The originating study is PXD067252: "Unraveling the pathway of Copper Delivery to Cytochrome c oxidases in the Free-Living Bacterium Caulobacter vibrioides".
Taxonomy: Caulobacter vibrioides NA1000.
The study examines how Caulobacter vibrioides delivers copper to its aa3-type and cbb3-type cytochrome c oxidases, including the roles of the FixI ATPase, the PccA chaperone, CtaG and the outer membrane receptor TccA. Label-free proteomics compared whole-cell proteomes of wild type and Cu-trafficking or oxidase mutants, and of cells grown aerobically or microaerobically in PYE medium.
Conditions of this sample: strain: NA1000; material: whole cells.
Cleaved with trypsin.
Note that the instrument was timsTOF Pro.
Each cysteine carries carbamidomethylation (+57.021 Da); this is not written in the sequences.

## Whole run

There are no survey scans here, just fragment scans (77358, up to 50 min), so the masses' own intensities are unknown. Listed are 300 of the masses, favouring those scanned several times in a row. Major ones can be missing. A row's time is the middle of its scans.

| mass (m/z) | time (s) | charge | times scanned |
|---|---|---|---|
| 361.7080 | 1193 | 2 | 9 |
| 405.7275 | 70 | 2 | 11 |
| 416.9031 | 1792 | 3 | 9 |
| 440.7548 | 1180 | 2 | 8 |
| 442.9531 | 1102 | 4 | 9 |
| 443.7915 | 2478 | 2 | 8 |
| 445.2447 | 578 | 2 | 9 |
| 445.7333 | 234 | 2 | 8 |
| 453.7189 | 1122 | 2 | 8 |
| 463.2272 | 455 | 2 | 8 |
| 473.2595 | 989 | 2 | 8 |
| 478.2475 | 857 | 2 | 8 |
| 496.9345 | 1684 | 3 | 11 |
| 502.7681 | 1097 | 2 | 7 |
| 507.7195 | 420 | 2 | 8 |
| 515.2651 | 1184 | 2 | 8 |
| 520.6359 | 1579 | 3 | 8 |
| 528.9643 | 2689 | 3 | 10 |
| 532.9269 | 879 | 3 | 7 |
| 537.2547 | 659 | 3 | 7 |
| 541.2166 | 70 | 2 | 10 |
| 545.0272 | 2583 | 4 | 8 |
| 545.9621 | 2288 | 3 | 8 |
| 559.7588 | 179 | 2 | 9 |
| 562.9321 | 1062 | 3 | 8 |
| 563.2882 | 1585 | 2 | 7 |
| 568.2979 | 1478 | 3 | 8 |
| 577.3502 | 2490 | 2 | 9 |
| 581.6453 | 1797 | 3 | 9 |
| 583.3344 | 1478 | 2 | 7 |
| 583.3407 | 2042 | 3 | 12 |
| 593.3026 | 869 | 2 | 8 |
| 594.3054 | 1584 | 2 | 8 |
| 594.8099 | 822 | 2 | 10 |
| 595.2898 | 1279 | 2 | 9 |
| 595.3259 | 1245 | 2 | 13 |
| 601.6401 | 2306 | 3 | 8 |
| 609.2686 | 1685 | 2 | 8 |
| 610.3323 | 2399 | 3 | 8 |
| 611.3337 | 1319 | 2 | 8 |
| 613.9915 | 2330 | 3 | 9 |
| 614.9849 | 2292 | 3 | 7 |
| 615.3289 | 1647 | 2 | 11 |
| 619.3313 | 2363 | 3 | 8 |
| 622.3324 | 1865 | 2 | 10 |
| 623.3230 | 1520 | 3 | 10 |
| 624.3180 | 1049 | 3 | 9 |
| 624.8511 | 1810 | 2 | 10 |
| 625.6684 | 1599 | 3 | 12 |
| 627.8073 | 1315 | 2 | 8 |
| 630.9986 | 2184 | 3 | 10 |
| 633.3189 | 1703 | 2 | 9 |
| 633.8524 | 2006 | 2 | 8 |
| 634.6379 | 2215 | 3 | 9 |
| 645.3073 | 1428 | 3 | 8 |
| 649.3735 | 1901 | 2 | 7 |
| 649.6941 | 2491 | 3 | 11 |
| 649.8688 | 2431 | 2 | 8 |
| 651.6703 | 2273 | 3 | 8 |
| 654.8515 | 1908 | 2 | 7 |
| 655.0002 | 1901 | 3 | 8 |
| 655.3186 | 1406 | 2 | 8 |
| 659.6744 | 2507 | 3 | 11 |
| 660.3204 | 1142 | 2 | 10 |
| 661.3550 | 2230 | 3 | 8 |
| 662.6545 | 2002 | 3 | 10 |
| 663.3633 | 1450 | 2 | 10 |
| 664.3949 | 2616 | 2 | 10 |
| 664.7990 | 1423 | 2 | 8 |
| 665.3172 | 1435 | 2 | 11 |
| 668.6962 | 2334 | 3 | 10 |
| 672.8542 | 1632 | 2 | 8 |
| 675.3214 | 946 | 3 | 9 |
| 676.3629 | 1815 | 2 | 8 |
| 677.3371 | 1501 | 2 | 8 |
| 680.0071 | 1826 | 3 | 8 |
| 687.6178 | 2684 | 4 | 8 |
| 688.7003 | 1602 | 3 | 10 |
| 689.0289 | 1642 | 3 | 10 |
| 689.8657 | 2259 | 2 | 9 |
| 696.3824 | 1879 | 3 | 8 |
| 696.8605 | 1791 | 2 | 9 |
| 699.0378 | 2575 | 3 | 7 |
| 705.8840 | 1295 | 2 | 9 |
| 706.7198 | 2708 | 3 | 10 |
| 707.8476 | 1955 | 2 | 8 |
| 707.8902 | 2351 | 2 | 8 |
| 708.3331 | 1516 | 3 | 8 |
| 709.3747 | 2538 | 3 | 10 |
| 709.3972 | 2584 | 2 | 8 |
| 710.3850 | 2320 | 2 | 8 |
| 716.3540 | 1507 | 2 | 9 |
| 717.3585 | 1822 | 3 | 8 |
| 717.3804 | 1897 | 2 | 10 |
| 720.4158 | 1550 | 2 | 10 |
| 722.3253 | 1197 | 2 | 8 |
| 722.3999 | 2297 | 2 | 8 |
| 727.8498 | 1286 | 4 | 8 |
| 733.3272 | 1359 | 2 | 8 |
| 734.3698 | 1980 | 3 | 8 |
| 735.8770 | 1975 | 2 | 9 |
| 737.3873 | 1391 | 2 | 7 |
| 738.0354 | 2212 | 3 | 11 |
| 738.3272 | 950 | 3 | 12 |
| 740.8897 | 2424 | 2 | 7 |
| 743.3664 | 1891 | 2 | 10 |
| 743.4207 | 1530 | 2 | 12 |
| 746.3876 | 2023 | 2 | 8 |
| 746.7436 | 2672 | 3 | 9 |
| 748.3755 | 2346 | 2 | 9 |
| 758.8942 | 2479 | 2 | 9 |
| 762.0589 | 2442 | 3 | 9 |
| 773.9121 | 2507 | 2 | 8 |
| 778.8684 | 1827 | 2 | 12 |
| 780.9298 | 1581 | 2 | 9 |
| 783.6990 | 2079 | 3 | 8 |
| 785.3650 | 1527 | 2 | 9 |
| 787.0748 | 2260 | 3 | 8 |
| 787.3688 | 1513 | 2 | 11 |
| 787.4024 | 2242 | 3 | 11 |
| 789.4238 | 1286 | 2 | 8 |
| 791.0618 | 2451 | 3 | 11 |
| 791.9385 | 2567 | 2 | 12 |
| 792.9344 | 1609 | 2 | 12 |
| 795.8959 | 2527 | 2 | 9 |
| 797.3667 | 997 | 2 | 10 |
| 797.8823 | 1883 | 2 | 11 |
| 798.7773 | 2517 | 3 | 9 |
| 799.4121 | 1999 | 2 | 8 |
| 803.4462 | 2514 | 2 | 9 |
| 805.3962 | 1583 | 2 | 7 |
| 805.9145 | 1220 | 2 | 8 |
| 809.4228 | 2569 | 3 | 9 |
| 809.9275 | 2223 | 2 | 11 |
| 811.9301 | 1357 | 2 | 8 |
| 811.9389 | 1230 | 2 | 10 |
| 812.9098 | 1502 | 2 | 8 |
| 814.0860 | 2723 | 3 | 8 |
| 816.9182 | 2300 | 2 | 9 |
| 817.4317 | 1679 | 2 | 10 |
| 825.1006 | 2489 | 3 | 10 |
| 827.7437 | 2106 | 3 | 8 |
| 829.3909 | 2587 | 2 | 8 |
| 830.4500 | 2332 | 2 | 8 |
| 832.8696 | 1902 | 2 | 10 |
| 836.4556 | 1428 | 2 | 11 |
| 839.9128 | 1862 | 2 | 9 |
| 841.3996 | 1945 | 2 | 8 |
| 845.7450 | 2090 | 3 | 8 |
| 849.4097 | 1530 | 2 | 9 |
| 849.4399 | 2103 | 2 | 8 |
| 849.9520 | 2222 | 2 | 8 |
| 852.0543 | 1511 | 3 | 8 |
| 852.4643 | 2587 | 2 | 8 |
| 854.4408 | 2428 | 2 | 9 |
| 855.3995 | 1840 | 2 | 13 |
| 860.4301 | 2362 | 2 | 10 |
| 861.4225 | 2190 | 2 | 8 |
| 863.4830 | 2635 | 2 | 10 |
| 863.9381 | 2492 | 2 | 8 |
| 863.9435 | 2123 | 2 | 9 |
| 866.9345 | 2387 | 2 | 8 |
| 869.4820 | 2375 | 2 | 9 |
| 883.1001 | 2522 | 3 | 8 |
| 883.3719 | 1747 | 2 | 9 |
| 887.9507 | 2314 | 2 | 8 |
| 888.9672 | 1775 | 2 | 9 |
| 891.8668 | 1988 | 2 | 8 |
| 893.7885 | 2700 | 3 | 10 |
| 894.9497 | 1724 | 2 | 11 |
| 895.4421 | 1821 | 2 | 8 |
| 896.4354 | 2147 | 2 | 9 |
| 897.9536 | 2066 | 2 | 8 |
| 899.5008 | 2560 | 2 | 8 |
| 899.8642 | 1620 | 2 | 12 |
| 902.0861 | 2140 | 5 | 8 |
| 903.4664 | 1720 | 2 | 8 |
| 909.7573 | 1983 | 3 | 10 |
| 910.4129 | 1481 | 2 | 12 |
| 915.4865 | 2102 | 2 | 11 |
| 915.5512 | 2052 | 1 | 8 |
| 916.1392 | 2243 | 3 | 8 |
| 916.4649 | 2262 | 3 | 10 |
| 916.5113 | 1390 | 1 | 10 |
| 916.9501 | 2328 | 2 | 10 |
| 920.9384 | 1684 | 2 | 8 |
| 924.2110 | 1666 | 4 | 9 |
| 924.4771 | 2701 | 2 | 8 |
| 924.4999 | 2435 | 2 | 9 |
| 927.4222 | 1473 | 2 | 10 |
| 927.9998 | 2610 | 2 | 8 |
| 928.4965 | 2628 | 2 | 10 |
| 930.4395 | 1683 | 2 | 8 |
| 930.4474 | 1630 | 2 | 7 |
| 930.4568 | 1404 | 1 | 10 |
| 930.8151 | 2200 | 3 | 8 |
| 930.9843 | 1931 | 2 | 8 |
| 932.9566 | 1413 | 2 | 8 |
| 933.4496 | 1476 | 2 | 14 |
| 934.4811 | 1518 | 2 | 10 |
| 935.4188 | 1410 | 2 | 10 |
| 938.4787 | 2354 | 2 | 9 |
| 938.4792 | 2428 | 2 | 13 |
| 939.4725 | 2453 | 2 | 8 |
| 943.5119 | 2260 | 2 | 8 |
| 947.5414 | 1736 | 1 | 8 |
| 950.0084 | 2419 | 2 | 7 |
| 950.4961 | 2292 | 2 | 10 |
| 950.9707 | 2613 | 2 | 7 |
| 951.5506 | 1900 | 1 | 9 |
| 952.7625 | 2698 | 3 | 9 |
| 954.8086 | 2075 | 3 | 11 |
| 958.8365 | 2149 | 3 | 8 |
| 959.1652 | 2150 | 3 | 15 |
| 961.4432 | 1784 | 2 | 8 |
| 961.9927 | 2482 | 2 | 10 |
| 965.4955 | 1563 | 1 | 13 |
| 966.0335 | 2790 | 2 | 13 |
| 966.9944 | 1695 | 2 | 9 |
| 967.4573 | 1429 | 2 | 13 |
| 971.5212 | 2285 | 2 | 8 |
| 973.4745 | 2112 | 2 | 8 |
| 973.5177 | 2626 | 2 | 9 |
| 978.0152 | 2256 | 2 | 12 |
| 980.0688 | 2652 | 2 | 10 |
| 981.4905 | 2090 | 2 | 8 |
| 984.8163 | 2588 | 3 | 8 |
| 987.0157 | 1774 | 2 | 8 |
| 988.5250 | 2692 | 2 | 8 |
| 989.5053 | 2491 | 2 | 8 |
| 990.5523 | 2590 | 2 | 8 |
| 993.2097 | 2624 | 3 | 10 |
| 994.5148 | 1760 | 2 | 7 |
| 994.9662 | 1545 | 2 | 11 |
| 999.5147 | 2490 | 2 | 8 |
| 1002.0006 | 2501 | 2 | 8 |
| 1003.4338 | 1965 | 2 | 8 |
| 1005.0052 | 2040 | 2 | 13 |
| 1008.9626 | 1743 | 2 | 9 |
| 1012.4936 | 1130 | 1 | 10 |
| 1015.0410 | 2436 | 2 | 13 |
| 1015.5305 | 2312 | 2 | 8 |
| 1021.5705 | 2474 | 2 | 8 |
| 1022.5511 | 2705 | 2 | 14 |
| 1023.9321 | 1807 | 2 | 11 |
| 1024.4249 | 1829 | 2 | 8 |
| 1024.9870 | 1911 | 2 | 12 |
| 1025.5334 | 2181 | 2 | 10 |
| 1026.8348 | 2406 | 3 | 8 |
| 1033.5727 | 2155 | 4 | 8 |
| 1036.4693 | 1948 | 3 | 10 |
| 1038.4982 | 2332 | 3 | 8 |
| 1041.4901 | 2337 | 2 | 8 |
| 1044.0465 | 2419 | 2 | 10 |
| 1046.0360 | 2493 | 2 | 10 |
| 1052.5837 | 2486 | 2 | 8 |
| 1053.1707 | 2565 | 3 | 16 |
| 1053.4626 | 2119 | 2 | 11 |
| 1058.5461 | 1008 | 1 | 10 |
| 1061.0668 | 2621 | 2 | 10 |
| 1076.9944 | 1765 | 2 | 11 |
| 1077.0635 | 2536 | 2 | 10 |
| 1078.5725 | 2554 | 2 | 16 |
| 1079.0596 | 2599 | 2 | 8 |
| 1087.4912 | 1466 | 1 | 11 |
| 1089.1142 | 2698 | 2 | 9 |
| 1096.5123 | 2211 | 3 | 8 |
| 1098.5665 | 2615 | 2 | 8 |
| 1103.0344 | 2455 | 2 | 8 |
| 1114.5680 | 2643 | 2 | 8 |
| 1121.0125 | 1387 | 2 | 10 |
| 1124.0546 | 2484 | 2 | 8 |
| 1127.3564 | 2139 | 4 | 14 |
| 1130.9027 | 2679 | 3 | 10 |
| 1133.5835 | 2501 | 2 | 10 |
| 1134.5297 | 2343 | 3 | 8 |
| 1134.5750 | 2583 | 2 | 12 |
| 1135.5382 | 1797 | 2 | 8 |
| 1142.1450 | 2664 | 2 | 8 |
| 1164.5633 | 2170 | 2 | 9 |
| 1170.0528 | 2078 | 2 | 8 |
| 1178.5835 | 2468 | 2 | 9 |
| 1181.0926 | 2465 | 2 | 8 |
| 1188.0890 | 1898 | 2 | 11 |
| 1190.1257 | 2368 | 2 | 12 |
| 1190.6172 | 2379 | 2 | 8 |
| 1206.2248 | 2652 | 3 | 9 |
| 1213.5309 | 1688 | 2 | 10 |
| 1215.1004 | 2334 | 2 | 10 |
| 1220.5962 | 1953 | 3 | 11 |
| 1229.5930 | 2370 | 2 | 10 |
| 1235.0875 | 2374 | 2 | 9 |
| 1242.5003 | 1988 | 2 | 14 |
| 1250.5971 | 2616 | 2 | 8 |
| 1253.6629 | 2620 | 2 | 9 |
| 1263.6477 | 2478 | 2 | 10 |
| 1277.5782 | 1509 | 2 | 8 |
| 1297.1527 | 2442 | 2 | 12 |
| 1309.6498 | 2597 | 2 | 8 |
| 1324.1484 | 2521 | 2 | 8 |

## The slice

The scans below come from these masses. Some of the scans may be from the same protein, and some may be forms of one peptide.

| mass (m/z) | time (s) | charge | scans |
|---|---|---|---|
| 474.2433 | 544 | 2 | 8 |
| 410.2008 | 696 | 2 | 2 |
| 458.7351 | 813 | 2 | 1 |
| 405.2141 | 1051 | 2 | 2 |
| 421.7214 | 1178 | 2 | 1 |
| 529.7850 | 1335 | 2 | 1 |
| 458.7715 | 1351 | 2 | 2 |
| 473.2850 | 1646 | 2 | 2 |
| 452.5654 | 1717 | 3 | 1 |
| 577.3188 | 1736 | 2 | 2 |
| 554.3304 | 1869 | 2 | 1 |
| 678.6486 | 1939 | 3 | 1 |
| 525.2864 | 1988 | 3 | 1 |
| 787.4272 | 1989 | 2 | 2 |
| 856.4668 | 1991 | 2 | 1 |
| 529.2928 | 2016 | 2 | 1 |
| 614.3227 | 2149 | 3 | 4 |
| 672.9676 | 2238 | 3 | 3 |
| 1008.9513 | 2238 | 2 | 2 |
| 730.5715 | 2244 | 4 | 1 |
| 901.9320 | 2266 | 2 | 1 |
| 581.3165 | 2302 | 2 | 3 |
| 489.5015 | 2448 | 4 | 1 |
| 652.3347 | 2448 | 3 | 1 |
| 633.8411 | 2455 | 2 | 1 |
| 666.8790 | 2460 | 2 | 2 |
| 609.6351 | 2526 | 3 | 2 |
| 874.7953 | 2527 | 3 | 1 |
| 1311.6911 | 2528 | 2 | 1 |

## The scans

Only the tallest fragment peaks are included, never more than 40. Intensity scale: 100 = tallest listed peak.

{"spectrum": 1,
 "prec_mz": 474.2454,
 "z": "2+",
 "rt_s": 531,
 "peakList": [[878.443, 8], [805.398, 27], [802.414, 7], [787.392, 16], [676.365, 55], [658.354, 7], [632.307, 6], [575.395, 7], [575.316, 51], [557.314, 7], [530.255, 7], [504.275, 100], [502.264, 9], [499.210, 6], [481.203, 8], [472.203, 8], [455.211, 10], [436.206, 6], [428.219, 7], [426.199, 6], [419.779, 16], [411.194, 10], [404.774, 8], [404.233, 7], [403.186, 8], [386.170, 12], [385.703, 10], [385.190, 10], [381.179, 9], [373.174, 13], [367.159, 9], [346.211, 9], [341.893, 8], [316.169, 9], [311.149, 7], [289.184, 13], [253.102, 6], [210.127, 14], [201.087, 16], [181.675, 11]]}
Match: AAETATGGAAK, 99%
From: PiuB-related membrane protein (CCNA_03616, A0A0H3CDU1)
Assigned peaks:
201.087	internal AE
289.184	y3
346.211	y4
373.174	b4
403.186	internal ETAT
426.199	b5-H2O
504.275	y6
557.314	y7-H2O
575.316	y7
658.354	y8-H2O
676.365	y8
787.392	y9-H2O
805.398	y9

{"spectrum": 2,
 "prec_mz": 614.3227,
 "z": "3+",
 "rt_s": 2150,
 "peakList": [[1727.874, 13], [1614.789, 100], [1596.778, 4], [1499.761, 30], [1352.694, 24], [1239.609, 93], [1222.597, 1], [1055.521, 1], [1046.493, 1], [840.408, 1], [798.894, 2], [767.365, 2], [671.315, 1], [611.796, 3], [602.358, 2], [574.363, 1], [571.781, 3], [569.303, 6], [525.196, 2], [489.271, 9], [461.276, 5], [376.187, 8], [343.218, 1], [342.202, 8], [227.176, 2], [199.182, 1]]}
Match: LIDFLPSSNREPAPER, 99%
From: Propionyl-CoA carboxylase beta chain (CCNA_02054, A0A0H3CB02)
Assigned peaks:
199.182	a2
227.176	b2
342.202	b3
376.187	internal IDF
461.276	a4
489.271	b4
569.303	y5
571.781	y10²⁺
574.363	a5
602.358	b5
611.796	y11-NH3²⁺
671.315	internal PSSNRE
798.894	y14-H2O²⁺
1055.521	y9
1239.609	y11
1352.694	y12
1499.761	y13
1596.778	y14-H2O
1614.789	y14
1727.874	y15

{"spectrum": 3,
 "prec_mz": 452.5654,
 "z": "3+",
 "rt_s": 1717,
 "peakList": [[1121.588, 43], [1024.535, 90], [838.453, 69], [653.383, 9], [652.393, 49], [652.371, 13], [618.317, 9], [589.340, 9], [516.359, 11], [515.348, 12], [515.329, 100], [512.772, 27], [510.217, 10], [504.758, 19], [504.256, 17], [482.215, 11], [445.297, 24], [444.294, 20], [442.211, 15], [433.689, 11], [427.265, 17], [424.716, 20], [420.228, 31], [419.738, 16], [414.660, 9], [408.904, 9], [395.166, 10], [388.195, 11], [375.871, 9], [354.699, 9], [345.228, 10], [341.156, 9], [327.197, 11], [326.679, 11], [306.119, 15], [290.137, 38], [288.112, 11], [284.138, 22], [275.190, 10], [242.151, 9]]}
Match: YAPWGEHAVAVR, 99%
From: ADP-heptose--LPS heptosyltransferase (CCNA_00390, A0A0H3C4G4)
Assigned peaks:
242.151	internal AVA
284.138	internal PW
345.228	y3
395.166	internal GEHA
419.738	y8²⁺
427.265	y4-NH3
444.294	y4
504.256	y9-NH3²⁺
504.758	y9-NH3²⁺ iso1
512.772	y9²⁺
515.329	y5
652.393	y6
838.453	y8
1024.535	y9
1121.588	y10

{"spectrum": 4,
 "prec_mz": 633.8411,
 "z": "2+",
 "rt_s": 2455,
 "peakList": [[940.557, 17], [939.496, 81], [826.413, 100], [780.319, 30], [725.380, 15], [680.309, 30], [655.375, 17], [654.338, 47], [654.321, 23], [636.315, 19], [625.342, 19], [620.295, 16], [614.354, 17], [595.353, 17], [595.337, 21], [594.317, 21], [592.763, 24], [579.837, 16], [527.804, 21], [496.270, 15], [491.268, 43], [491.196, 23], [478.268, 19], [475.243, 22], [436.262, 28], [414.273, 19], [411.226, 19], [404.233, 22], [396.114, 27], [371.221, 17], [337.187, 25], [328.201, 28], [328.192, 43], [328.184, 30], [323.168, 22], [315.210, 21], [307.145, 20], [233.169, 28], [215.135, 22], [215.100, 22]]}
Match: VDLLTAYACLK, 99%
From: ADP-heptose--LPS heptosyltransferase (CCNA_00390, A0A0H3C4G4)
Assigned peaks:
215.100	b2
328.184	b3
491.268	y4
595.353	b6-H2O
654.321	y5
826.413	y7
939.496	y8

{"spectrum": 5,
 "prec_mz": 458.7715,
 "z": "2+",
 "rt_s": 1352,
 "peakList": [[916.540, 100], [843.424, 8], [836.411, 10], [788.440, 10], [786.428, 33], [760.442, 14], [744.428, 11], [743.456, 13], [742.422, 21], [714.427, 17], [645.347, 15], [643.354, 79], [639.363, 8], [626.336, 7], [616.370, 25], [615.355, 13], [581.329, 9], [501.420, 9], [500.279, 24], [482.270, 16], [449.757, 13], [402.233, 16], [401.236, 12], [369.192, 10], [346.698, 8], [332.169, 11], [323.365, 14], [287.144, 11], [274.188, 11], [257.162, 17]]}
Match: no reliable match

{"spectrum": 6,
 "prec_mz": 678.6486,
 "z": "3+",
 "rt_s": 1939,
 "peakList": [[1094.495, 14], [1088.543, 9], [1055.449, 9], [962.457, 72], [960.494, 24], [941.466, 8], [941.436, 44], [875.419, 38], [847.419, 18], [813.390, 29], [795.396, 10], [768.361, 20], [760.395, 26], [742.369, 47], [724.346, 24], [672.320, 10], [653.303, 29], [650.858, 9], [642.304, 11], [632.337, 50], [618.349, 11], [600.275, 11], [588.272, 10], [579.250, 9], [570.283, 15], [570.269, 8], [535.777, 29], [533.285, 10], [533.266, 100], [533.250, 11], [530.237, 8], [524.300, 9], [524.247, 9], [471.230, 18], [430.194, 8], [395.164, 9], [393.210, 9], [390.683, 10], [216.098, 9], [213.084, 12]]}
Match: APGGTWTAAQMSDQVEQTR, 90%
From: PiuB-related membrane protein (CCNA_03616, A0A0H3CDU1)
Assigned peaks:
216.098	internal GGT
430.194	internal SDQV
533.266	y4
570.269	b6
600.275	internal PGGTWT
632.337	y5
653.303	b7-H2O
724.346	b8-H2O
760.395	y6
813.390	b9
875.419	y7
941.436	b10
962.457	y8
1055.449	b11-NH3

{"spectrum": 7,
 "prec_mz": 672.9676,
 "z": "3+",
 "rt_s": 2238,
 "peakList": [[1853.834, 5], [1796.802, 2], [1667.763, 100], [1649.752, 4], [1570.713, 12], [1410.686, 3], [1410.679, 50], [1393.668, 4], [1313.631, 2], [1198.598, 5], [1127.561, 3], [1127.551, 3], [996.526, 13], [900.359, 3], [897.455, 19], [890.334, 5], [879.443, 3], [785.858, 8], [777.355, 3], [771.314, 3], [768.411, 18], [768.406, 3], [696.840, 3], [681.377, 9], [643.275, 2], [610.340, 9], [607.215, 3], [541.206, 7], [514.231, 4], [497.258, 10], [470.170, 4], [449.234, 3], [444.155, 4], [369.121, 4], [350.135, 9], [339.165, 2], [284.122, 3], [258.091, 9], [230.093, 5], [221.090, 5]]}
Match: YGEPCPDAMVESALNHAR, 99%
From: 4-hydroxy-3-methylbut-2-en-1-yl diphosphate synthase (flavodoxin) (ispG, Q9A9W0)
Assigned peaks:
221.090	b2
258.091	internal PC
284.122	internal GEP
350.135	b3
444.155	internal GEPC
449.234	y8²⁺
470.170	internal PCPD
497.258	y4
514.231	internal PDAMV
541.206	internal PCPDA
607.215	b5
610.340	y5
643.275	internal PDAMVE
681.377	y6
696.840	y13-H2O²⁺
768.411	y7
777.355	y14-NH3²⁺
785.858	y14²⁺
879.443	y8-H2O
890.334	b8
897.455	y8
996.526	y9
1127.561	y10
1198.598	y11
1313.631	y12
1393.668	y13-NH3
1410.679	y13
1570.713	y14
1649.752	y15-H2O
1667.763	y15
1796.802	y16
1853.834	y17

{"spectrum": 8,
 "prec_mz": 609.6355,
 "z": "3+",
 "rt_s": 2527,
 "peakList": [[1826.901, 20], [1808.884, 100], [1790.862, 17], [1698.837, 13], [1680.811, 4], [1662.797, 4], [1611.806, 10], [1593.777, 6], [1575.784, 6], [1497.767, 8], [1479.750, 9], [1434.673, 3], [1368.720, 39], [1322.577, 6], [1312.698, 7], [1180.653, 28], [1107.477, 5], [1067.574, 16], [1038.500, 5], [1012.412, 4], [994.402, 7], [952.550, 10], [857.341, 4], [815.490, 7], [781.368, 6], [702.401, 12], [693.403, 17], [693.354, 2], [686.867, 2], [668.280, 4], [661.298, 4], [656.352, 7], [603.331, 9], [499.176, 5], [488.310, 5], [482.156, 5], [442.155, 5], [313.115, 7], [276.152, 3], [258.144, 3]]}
Match: QSNEGMIDHIVDLVEK, 99%
From: 4-hydroxy-3-methylbut-2-en-1-yl diphosphate synthase (flavodoxin) (ispG, Q9A9W0)
Assigned peaks:
258.144	y2-H2O
276.152	y2
313.115	b3-NH3
442.155	b4-NH3
488.310	y4
499.176	b5-NH3
603.331	y5
656.352	y11²⁺
661.298	b12-H2O²⁺
702.401	y6
815.490	y7
857.341	b8-H2O
952.550	y8
994.402	b9-H2O
1012.412	b9
1067.574	y9
1107.477	b10-H2O
1180.653	y10
1322.577	b12-NH3
1368.720	y12
1434.673	b13-H2O
1479.750	y13-H2O
1497.767	y13
1593.777	y14-H2O
1611.806	y14
1662.797	b15-H2O
1680.811	b15
1698.837	y15
1826.901	p

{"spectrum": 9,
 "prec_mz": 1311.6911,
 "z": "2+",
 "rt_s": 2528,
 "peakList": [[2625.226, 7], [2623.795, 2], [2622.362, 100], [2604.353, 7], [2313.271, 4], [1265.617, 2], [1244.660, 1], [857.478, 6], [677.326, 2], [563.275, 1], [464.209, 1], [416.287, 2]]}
Match: QTAYVNPYTGAVLGTTQPGGVMGVIK, 90%
From: PiuB-related membrane protein (CCNA_03616, A0A0H3CDU1)
Assigned peaks:
416.287	y4
464.209	b4
563.275	b5
677.326	b6
857.478	y9
1244.660	y13
1265.617	b12

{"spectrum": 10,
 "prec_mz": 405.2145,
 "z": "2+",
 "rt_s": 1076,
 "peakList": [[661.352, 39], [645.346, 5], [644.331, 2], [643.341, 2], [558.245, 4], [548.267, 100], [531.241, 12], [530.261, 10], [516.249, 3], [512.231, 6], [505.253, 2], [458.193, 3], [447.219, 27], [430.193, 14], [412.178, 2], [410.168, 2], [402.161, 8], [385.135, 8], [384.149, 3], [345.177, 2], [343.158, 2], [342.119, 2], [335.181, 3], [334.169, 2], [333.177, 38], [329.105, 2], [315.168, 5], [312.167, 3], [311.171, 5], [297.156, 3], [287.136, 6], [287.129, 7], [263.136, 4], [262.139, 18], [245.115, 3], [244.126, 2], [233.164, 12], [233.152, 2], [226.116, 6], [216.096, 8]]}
Match: no peptide assigned

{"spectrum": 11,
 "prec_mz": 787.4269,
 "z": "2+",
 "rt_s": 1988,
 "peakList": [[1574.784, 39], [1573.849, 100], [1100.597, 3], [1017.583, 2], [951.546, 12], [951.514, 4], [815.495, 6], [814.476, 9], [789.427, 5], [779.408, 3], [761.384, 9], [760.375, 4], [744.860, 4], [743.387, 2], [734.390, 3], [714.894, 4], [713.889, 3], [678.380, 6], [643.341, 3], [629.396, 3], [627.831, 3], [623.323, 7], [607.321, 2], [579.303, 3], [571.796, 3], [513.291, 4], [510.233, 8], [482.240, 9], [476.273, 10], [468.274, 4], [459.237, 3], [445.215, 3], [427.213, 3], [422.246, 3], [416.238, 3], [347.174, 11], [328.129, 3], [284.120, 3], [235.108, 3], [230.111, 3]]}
Match: FAQYLHPQLTTVR, 99%
From: LacI-family transcriptional regulator (CCNA_01699, A0A0H3CA26)
Assigned peaks:
347.174	b3
476.273	y4
482.240	a4
510.233	b4
623.323	b5
678.380	y11²⁺
713.889	y12²⁺
760.375	b6
814.476	y7
951.546	y8
1573.849	p

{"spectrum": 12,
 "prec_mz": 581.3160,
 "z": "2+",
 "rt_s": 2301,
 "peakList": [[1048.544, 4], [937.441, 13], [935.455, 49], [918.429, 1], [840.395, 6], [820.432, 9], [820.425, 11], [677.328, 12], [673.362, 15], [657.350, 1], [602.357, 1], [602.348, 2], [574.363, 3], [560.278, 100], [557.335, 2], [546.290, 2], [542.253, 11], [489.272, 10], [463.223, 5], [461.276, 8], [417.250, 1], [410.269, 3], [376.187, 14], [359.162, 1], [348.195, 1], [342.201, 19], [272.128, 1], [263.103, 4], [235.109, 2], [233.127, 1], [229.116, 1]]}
Relative to scan 2, the neutral mass is about 679.33 Da lighter. Recurring here: that scan's b3, b4 and b5. Shifted by that mass: that scan's y9 to 376.187 (y3 here), y11 to 560.278 (y5 here), y12 to 673.362 (y6 here), y13 to 820.432 (y7 here), y14 to 935.455 (y8 here).
Match: LIDFLPSSNR, 99%
From: Propionyl-CoA carboxylase beta chain (CCNA_02054, A0A0H3CB02)
Assigned peaks:
235.109	internal DF-CO
263.103	internal DF
272.128	y5-NH3²⁺
342.201	b3
359.162	y3-NH3
376.187	y3
461.276	a4
463.223	y4
489.272	b4
560.278	y5
574.363	a5
602.357	b5
673.362	y6
820.432	y7
918.429	y8-NH3
935.455	y8
1048.544	y9

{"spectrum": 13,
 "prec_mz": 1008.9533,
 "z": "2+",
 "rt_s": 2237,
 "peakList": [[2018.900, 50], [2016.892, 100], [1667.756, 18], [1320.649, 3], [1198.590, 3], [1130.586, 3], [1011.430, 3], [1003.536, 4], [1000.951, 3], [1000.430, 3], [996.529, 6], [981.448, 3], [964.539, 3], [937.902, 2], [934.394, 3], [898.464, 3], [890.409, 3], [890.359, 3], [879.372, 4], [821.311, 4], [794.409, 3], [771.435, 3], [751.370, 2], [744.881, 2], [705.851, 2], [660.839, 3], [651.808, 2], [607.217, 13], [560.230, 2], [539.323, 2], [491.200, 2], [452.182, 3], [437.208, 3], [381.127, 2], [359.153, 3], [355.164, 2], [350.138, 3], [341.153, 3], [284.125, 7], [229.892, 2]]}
The same neutral mass as scan 7, in a different charge state and at about the same time. Shared peaks include that scan's b3, b5, y9, y11 and y15.
Match: YGEPCPDAMVESALNHAR, 60%; alternatively none of these, 40%
From: 4-hydroxy-3-methylbut-2-en-1-yl diphosphate synthase (flavodoxin) (ispG, Q9A9W0), if the peptide is right
Assigned peaks:
350.138	b3
607.217	b5
705.851	y13²⁺
751.370	y7-NH3
890.409	y16-NH3²⁺
996.529	y9
1000.430	p-NH3²⁺
1198.590	y11
1667.756	y15
2016.892	p

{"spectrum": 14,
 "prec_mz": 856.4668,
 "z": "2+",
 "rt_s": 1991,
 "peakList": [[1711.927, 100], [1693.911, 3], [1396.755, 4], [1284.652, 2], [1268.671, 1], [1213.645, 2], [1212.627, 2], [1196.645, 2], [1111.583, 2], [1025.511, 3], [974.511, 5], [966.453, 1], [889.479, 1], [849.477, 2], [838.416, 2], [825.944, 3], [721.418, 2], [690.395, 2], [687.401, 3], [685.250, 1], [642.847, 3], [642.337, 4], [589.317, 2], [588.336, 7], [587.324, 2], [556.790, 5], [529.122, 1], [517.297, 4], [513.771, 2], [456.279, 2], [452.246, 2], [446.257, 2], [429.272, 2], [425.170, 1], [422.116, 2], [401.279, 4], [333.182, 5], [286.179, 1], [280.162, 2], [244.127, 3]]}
Match: TTLIATHSEAVAALADK, 99%
From: ABC transporter, ATP-binding protein cydD (cydD, A0A0H3C5L2)
Assigned peaks:
244.127	y2-H2O
286.179	internal IAT
333.182	y3
401.279	a4
429.272	b4
446.257	y4
517.297	y5
588.336	y6
589.317	b12-H2O²⁺
642.337	y13²⁺
687.401	y7
974.511	y10
1025.511	b10
1111.583	y11
1212.627	y12
1396.755	y14
1711.927	p

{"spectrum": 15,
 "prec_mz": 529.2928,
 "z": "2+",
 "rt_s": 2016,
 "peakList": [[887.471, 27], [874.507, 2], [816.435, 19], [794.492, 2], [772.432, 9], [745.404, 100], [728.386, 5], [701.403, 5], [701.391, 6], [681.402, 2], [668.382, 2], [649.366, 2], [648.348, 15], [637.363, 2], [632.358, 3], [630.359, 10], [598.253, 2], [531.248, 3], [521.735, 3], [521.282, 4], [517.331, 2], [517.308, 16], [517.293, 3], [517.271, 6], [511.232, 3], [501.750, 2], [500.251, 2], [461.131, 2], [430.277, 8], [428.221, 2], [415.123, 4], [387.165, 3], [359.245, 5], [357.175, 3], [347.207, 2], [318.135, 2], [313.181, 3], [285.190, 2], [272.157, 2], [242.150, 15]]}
Match: GLAAPMSAIAR, 99%
From: TetR-family transcriptional regulator (CCNA_03832, A0A0H3CE71)
Assigned peaks:
242.150	b3
285.190	a4
313.181	b4
359.245	y3
430.277	y4
500.251	internal PMSAI
517.308	y5
648.348	y6
728.386	y7-NH3
745.404	y7
816.435	y8
887.471	y9

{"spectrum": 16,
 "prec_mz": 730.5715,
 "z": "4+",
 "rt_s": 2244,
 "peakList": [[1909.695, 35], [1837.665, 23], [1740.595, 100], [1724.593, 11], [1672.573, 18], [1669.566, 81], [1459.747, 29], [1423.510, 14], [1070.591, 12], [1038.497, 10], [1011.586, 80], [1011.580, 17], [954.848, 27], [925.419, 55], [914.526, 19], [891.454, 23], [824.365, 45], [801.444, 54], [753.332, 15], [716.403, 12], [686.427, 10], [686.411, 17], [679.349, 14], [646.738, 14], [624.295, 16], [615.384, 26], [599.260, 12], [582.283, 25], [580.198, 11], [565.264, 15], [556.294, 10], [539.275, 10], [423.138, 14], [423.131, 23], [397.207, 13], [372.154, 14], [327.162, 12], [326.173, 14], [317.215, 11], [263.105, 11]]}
Match: ADMDDHAHHMMMMDAPAPLDANAIVAK, 90%
From: PiuB-related membrane protein (CCNA_03616, A0A0H3CDU1)
Assigned peaks:
317.215	y3
326.173	internal PLD
397.207	internal APLD
582.283	internal PLDANA
615.384	y6
646.738	b11²⁺
686.427	y7
801.444	y8
914.526	y9
954.848	b17²⁺
1011.580	y10
1423.510	b12
1669.566	b14
1740.595	b15
1837.665	b16

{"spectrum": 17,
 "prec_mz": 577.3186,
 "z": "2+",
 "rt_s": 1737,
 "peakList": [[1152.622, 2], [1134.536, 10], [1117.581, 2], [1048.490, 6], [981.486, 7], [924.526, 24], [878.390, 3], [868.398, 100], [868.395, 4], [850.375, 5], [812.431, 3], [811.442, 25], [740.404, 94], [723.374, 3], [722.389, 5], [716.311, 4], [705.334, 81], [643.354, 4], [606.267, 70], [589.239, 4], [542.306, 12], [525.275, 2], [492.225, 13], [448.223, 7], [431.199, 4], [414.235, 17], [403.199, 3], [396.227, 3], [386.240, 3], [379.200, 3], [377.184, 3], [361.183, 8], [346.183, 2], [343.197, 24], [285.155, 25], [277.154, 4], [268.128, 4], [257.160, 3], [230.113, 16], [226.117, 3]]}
Match: not identified
Several fragments fit a peptide of similar m/z: NGLYVNMEGR [z=2] - b3 285.155, y3 361.183, y4 492.225, y5 606.267, y6 705.334, y7 868.398, y8 981.486

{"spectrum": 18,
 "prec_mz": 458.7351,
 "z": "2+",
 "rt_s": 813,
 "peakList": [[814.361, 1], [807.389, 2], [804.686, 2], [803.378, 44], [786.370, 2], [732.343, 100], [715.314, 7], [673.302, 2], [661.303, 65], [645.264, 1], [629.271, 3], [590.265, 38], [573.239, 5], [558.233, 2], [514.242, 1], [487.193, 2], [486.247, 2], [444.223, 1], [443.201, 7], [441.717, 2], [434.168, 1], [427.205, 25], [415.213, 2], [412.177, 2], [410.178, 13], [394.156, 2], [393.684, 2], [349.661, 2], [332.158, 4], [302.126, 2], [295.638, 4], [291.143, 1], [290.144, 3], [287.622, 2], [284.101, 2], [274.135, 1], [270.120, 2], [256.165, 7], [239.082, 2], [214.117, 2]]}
Match: LAAAYHDR, 99%
From: ABC transporter, ATP-binding protein cydD (cydD, A0A0H3C5L2)
Assigned peaks:
214.117	internal AAA
256.165	b3
290.144	y2
295.638	y4²⁺
393.684	y7-NH3²⁺
410.178	y3-NH3
427.205	y3
443.201	internal AAYH
487.193	internal AYHD
573.239	y4-NH3
590.265	y4
661.303	y5
715.314	y6-NH3
732.343	y6
803.378	y7

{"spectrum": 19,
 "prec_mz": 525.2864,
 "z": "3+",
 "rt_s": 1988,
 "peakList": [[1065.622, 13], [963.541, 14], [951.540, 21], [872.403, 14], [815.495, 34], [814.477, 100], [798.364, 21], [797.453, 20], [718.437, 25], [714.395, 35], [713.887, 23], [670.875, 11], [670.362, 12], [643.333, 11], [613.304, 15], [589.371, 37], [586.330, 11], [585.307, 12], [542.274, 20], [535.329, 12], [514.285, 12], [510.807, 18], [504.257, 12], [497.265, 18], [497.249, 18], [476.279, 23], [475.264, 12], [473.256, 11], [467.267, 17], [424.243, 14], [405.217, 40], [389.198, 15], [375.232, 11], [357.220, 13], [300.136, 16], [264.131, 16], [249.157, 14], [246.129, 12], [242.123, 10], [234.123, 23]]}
Same neutral mass as scan 11, in a different charge state and at about the same time. Shared peaks include scan 11's y4, y7, y8 and y12²⁺.
Match: FAQYLHPQLTTVR, 99%
From: LacI-family transcriptional regulator (CCNA_01699, A0A0H3CA26)
Assigned peaks:
357.220	y3-H2O
375.232	y3
467.267	y8-H2O²⁺
476.279	y4
542.274	internal QYLH
589.371	y5
713.887	y12²⁺
714.395	y12²⁺ iso1
797.453	y7-NH3
814.477	y7
951.540	y8

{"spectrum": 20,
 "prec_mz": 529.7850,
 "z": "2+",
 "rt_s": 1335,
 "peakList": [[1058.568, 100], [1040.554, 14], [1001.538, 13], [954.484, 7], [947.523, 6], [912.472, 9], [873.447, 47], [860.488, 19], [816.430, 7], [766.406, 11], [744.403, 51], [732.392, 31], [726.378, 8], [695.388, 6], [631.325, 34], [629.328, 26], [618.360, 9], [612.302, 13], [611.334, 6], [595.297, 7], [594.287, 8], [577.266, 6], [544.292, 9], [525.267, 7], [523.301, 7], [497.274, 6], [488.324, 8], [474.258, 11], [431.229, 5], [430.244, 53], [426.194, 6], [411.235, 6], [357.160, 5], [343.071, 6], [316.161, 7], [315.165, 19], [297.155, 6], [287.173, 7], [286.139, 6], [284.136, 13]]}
Match: GKELSNPWK, 99%
From: Propionyl-CoA carboxylase beta chain (CCNA_02054, A0A0H3CB02)
Assigned peaks:
287.173	a3
297.155	b3-H2O
315.165	b3
316.161	y5²⁺
430.244	y3
497.274	b5-H2O
544.292	y4
612.302	b6-NH3
629.328	b6
631.325	y5
726.378	b7
744.403	y6
873.447	y7
912.472	b8
1001.538	y8
1058.568	p

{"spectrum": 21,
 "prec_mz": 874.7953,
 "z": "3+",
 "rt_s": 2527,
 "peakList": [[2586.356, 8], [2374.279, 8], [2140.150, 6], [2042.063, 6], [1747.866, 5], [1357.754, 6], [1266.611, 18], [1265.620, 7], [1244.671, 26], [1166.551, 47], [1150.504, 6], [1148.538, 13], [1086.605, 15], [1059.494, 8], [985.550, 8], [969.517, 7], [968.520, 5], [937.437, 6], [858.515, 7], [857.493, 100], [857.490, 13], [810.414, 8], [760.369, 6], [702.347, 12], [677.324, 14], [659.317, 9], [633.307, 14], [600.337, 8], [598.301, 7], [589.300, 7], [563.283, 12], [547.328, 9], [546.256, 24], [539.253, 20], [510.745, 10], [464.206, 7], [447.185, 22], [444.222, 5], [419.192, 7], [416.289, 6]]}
Same neutral mass as scan 9, in a different charge state and at about the same time. Shared peaks include scan 9's b5, b6, b12, y4, y9 and y13.
Match: QTAYVNPYTGAVLGTTQPGGVMGVIK, 90%
From: PiuB-related membrane protein (CCNA_03616, A0A0H3CDU1)
Assigned peaks:
416.289	y4
419.192	internal PYTG
447.185	b4-NH3
546.256	b5-NH3
547.328	y5
563.283	b5
589.300	internal PYTGAV
659.317	b6-H2O
677.324	b6
857.490	y9
937.437	b8
968.520	y10-NH3
985.550	y10
1086.605	y11
1148.538	b11-H2O
1166.551	b11
1244.671	y13
1265.620	b12
1357.754	y14
1747.866	b17-H2O
2042.063	y21-H2O

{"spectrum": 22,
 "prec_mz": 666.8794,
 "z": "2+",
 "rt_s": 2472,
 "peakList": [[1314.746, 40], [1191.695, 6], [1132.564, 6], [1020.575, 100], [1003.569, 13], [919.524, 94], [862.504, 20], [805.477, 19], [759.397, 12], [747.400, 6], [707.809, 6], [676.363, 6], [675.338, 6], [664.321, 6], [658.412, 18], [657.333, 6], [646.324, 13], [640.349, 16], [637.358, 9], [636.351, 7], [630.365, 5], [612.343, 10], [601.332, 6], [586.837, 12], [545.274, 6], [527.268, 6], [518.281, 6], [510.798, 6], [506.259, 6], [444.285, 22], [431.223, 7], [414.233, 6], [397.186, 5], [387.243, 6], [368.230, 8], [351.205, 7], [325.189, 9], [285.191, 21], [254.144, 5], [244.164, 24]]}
Match: AAGLTGGFTLSLPK, 99%
From: PiuB-related membrane protein (CCNA_03616, A0A0H3CDU1)
Assigned peaks:
244.164	y2
414.233	b5
444.285	y4
510.798	y10²⁺
586.837	y12-H2O²⁺
657.333	b8-H2O
658.412	y6
675.338	b8
805.477	y7
862.504	y8
919.524	y9
1020.575	y10

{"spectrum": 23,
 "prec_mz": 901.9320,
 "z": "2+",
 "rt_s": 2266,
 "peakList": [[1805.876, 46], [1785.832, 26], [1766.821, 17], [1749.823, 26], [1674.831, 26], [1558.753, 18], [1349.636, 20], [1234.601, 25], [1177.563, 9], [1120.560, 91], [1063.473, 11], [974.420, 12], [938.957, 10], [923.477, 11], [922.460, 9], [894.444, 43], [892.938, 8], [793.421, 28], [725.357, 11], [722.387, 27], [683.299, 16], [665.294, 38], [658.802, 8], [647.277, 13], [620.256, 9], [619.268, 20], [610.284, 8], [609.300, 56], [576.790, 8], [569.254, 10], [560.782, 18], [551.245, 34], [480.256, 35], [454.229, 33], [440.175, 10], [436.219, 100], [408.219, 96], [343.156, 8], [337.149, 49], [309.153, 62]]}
Match: EPGAVDNPTEALEAYAR, 99%
From: TetR-family transcriptional regulator (CCNA_03832, A0A0H3CE71)
Assigned peaks:
337.149	b4-H2O
436.219	b5-H2O
454.229	b5
480.256	y4
551.245	b6-H2O
560.782	y10²⁺
569.254	b6
609.300	y5
665.294	b7-H2O
683.299	b7
722.387	y6
793.421	y7
892.938	p-H2O²⁺
922.460	y8
1063.473	b11-H2O
1120.560	y10
1234.601	y11
1349.636	y12
1558.753	y15-H2O

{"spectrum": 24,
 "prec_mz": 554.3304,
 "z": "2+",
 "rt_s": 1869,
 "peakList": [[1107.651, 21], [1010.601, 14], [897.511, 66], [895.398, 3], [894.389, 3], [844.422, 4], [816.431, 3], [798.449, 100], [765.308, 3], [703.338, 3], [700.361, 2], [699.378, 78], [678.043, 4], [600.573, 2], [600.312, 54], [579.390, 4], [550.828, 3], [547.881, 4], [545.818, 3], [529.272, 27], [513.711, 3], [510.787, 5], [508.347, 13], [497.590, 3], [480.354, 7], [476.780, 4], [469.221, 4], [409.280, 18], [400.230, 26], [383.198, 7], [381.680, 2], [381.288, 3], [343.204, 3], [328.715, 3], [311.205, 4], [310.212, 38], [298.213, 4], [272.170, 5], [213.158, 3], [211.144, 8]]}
Match: PLVVVAEGPAR, 99%
From: PiuB-related membrane protein (CCNA_03616, A0A0H3CDU1)
Assigned peaks:
211.144	b2
213.158	internal LV
298.213	internal VVV
310.212	b3
343.204	y3
381.288	a4
383.198	y4-NH3
400.230	y4
409.280	b4
480.354	a5
508.347	b5
529.272	y5
545.818	p-NH3²⁺
579.390	b6
600.312	y6
699.378	y7
798.449	y8
897.511	y9
1010.601	y10
1107.651	p

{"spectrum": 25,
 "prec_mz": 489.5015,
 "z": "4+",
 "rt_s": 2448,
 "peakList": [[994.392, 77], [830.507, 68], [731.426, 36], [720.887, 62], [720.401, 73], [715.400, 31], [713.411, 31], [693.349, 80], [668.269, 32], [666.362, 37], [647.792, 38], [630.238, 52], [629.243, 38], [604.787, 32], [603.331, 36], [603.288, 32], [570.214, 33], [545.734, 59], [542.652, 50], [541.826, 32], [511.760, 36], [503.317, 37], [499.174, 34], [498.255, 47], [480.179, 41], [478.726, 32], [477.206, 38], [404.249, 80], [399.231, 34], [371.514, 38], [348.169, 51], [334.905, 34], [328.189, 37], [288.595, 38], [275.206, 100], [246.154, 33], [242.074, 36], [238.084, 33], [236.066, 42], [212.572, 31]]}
Against scan 8, the neutral mass is about 128.09 Da heavier. Shifted by that mass, divided by the ion's charge: that scan's y2 to 404.249 (y3 here), y5 to 731.426 (y6 here), y11²⁺ to 720.401 (y12²⁺ here).
Match: QSNEGMIDHIVDLVEKK, 90%
From: 4-hydroxy-3-methylbut-2-en-1-yl diphosphate synthase (flavodoxin) (ispG, Q9A9W0)
Assigned peaks:
275.206	y2
399.231	y10³⁺
404.249	y3
499.174	b5-NH3
503.317	y4
713.411	y6-H2O
720.401	y12²⁺
731.426	y6
994.392	b9-H2O

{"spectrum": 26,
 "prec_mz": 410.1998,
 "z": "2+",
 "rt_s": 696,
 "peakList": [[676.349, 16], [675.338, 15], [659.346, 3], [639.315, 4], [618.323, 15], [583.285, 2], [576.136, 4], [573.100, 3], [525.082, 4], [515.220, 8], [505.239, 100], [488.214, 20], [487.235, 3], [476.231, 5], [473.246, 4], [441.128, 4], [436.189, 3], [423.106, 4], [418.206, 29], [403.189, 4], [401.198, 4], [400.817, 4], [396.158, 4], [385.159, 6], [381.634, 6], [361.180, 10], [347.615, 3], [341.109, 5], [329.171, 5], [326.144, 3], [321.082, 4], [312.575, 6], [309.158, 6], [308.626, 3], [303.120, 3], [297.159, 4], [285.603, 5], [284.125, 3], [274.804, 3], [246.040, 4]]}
Match: GSGLSGGER, 99%
From: ABC transporter, ATP-binding protein cydD (cydD, A0A0H3C5L2)
Assigned peaks:
297.159	b4-H2O
329.171	y7-H2O²⁺
361.180	y3
401.198	p-H2O²⁺
418.206	y4
488.214	y5-NH3
505.239	y5
618.323	y6
675.338	y7

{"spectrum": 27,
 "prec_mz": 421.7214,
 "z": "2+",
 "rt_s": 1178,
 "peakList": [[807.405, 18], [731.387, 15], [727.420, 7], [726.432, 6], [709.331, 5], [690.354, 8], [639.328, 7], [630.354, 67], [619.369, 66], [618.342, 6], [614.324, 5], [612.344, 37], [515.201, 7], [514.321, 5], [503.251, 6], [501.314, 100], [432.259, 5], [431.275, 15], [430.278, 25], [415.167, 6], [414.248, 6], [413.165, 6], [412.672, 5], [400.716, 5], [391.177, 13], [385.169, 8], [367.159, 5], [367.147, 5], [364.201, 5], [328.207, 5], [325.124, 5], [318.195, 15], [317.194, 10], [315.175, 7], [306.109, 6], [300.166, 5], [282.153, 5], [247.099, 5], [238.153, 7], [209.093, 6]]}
Match: DPEALAAR, 99%
From: Propionyl-CoA carboxylase beta chain (CCNA_02054, A0A0H3CB02)
Assigned peaks:
300.166	y3-NH3
317.194	y3
413.165	b4
430.278	y4
501.314	y5
612.344	y6-H2O
630.354	y6
727.420	y7

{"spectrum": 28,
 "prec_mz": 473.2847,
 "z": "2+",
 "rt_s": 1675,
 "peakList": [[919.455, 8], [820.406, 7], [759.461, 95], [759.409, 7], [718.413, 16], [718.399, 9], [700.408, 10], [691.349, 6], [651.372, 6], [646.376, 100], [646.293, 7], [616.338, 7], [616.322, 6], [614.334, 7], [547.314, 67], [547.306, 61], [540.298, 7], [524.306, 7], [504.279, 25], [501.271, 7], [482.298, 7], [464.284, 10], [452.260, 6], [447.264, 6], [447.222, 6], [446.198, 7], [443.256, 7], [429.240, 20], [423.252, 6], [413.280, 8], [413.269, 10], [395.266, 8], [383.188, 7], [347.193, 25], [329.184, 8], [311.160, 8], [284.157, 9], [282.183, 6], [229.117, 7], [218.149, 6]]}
Match: SVLVTVEAK, 99%
From: PiuB-related membrane protein (CCNA_03616, A0A0H3CDU1)
Assigned peaks:
218.149	y2
229.117	internal VE
282.183	b3-H2O
329.184	y3-H2O
347.193	y3
429.240	y4-NH3
464.284	p-H2O²⁺
482.298	b5-H2O
547.306	y5
646.376	y6
759.461	y7

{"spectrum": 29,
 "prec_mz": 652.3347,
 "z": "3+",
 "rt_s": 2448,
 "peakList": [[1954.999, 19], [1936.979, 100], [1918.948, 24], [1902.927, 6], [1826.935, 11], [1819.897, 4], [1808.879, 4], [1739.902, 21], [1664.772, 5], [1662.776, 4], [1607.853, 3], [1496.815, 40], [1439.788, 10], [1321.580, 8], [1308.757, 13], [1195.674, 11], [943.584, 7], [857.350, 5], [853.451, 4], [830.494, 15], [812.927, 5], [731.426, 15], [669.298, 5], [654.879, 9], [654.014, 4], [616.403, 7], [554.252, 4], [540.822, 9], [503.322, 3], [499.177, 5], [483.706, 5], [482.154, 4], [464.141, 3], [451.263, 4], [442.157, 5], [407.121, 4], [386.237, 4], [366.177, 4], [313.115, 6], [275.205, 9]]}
The same neutral mass as scan 25, at another charge and at about the same time. The peaks in common include that scan's y2, y4 and y6.
Match: QSNEGMIDHIVDLVEKK, 99%
From: 4-hydroxy-3-methylbut-2-en-1-yl diphosphate synthase (flavodoxin) (ispG, Q9A9W0)
Assigned peaks:
275.205	y2
313.115	b3-NH3
366.177	internal IDH
386.237	y3-H2O
442.157	b4-NH3
499.177	b5-NH3
503.322	y4
540.822	y9²⁺
554.252	b10-H2O²⁺
616.403	y5
654.879	y11²⁺
731.426	y6
830.494	y7
857.350	b8-H2O
943.584	y8
1195.674	y10
1308.757	y11
1321.580	b12-H2O
1439.788	y12
1496.815	y13
1607.853	y14-H2O
1662.776	b15-H2O
1739.902	y15
1808.879	b16
1826.935	y16
1954.999	p

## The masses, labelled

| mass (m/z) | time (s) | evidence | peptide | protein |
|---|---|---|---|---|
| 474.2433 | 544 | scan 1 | AAETATGGAAK | PiuB-related membrane protein (A0A0H3CDU1) |
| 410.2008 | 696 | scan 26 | GSGLSGGER | cydD |
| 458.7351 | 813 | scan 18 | LAAAYHDR | cydD |
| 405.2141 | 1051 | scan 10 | no label | - |
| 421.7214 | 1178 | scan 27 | DPEALAAR | Propionyl-CoA carboxylase beta chain (A0A0H3CB02) |
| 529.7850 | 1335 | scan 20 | GKELSNPWK | Propionyl-CoA carboxylase beta chain (A0A0H3CB02) |
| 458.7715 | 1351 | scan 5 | no label | - |
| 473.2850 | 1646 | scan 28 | SVLVTVEAK | PiuB-related membrane protein (A0A0H3CDU1) |
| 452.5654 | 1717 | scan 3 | YAPWGEHAVAVR | ADP-heptose--LPS heptosyltransferase (A0A0H3C4G4) |
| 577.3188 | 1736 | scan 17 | no label | - |
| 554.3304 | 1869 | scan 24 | PLVVVAEGPAR | PiuB-related membrane protein (A0A0H3CDU1) |
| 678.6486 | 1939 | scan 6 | APGGTWTAAQMSDQVEQTR | PiuB-related membrane protein (A0A0H3CDU1) |
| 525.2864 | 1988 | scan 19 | FAQYLHPQLTTVR | LacI-family transcriptional regulator (A0A0H3CA26) |
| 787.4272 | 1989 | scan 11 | FAQYLHPQLTTVR | LacI-family transcriptional regulator (A0A0H3CA26) |
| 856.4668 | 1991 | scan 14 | TTLIATHSEAVAALADK | cydD |
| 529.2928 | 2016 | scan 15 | GLAAPMSAIAR | TetR-family transcriptional regulator (A0A0H3CE71) |
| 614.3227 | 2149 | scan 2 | LIDFLPSSNREPAPER | Propionyl-CoA carboxylase beta chain (A0A0H3CB02) |
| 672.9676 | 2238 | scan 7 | YGEPCPDAMVESALNHAR | ispG |
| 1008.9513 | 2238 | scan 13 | YGEPCPDAMVESALNHAR (uncertain) | ispG, if the peptide is right |
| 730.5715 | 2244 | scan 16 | ADMDDHAHHMMMMDAPAPLDANAIVAK | PiuB-related membrane protein (A0A0H3CDU1) |
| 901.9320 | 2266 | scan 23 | EPGAVDNPTEALEAYAR | TetR-family transcriptional regulator (A0A0H3CE71) |
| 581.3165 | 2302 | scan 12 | LIDFLPSSNR | Propionyl-CoA carboxylase beta chain (A0A0H3CB02) |
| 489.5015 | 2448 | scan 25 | QSNEGMIDHIVDLVEKK | ispG |
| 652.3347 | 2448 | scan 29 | QSNEGMIDHIVDLVEKK | ispG |
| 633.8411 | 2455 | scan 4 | VDLLTAYACLK | ADP-heptose--LPS heptosyltransferase (A0A0H3C4G4) |
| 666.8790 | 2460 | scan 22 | AAGLTGGFTLSLPK | PiuB-related membrane protein (A0A0H3CDU1) |
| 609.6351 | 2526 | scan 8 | QSNEGMIDHIVDLVEK | ispG |
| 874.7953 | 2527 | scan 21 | QTAYVNPYTGAVLGTTQPGGVMGVIK | PiuB-related membrane protein (A0A0H3CDU1) |
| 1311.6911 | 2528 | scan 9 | QTAYVNPYTGAVLGTTQPGGVMGVIK | PiuB-related membrane protein (A0A0H3CDU1) |

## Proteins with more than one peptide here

- Scans 1, 6, 9, 16, 21, 22, 24 and 28: 7 peptides of PiuB-related membrane protein (CCNA_03616, A0A0H3CDU1). These scans cover residues 58-68, 77-87, 98-106, 110-135, 276-302 and 305-337 of its 470 residues.
- Scans 2, 12, 20 and 27: 4 peptides of Propionyl-CoA carboxylase beta chain (CCNA_02054, A0A0H3CB02). These scans cover residues 241-256, 446-453 and 495-503 of its 510 residues.
- Scans 3 and 4: 2 peptides of ADP-heptose--LPS heptosyltransferase (CCNA_00390, A0A0H3C4G4). These scans cover residues 229-239 and 274-285 of its 404 residues.
- Scans 7, 8, 25 and 29: 3 peptides of 4-hydroxy-3-methylbut-2-en-1-yl diphosphate synthase (flavodoxin) (ispG, Q9A9W0). These scans cover residues 156-173 and 347-363 of its 383 residues. Scan 13 may belong here too.
- Scans 14, 18 and 26: 3 peptides of ABC transporter, ATP-binding protein cydD (cydD, A0A0H3C5L2). These scans cover residues 305-312, 473-481 and 526-542 of its 546 residues.
- Scans 15 and 23: 2 peptides of TetR-family transcriptional regulator (CCNA_03832, A0A0H3CE71). These scans cover residues 28-38 and 75-91 of its 202 residues.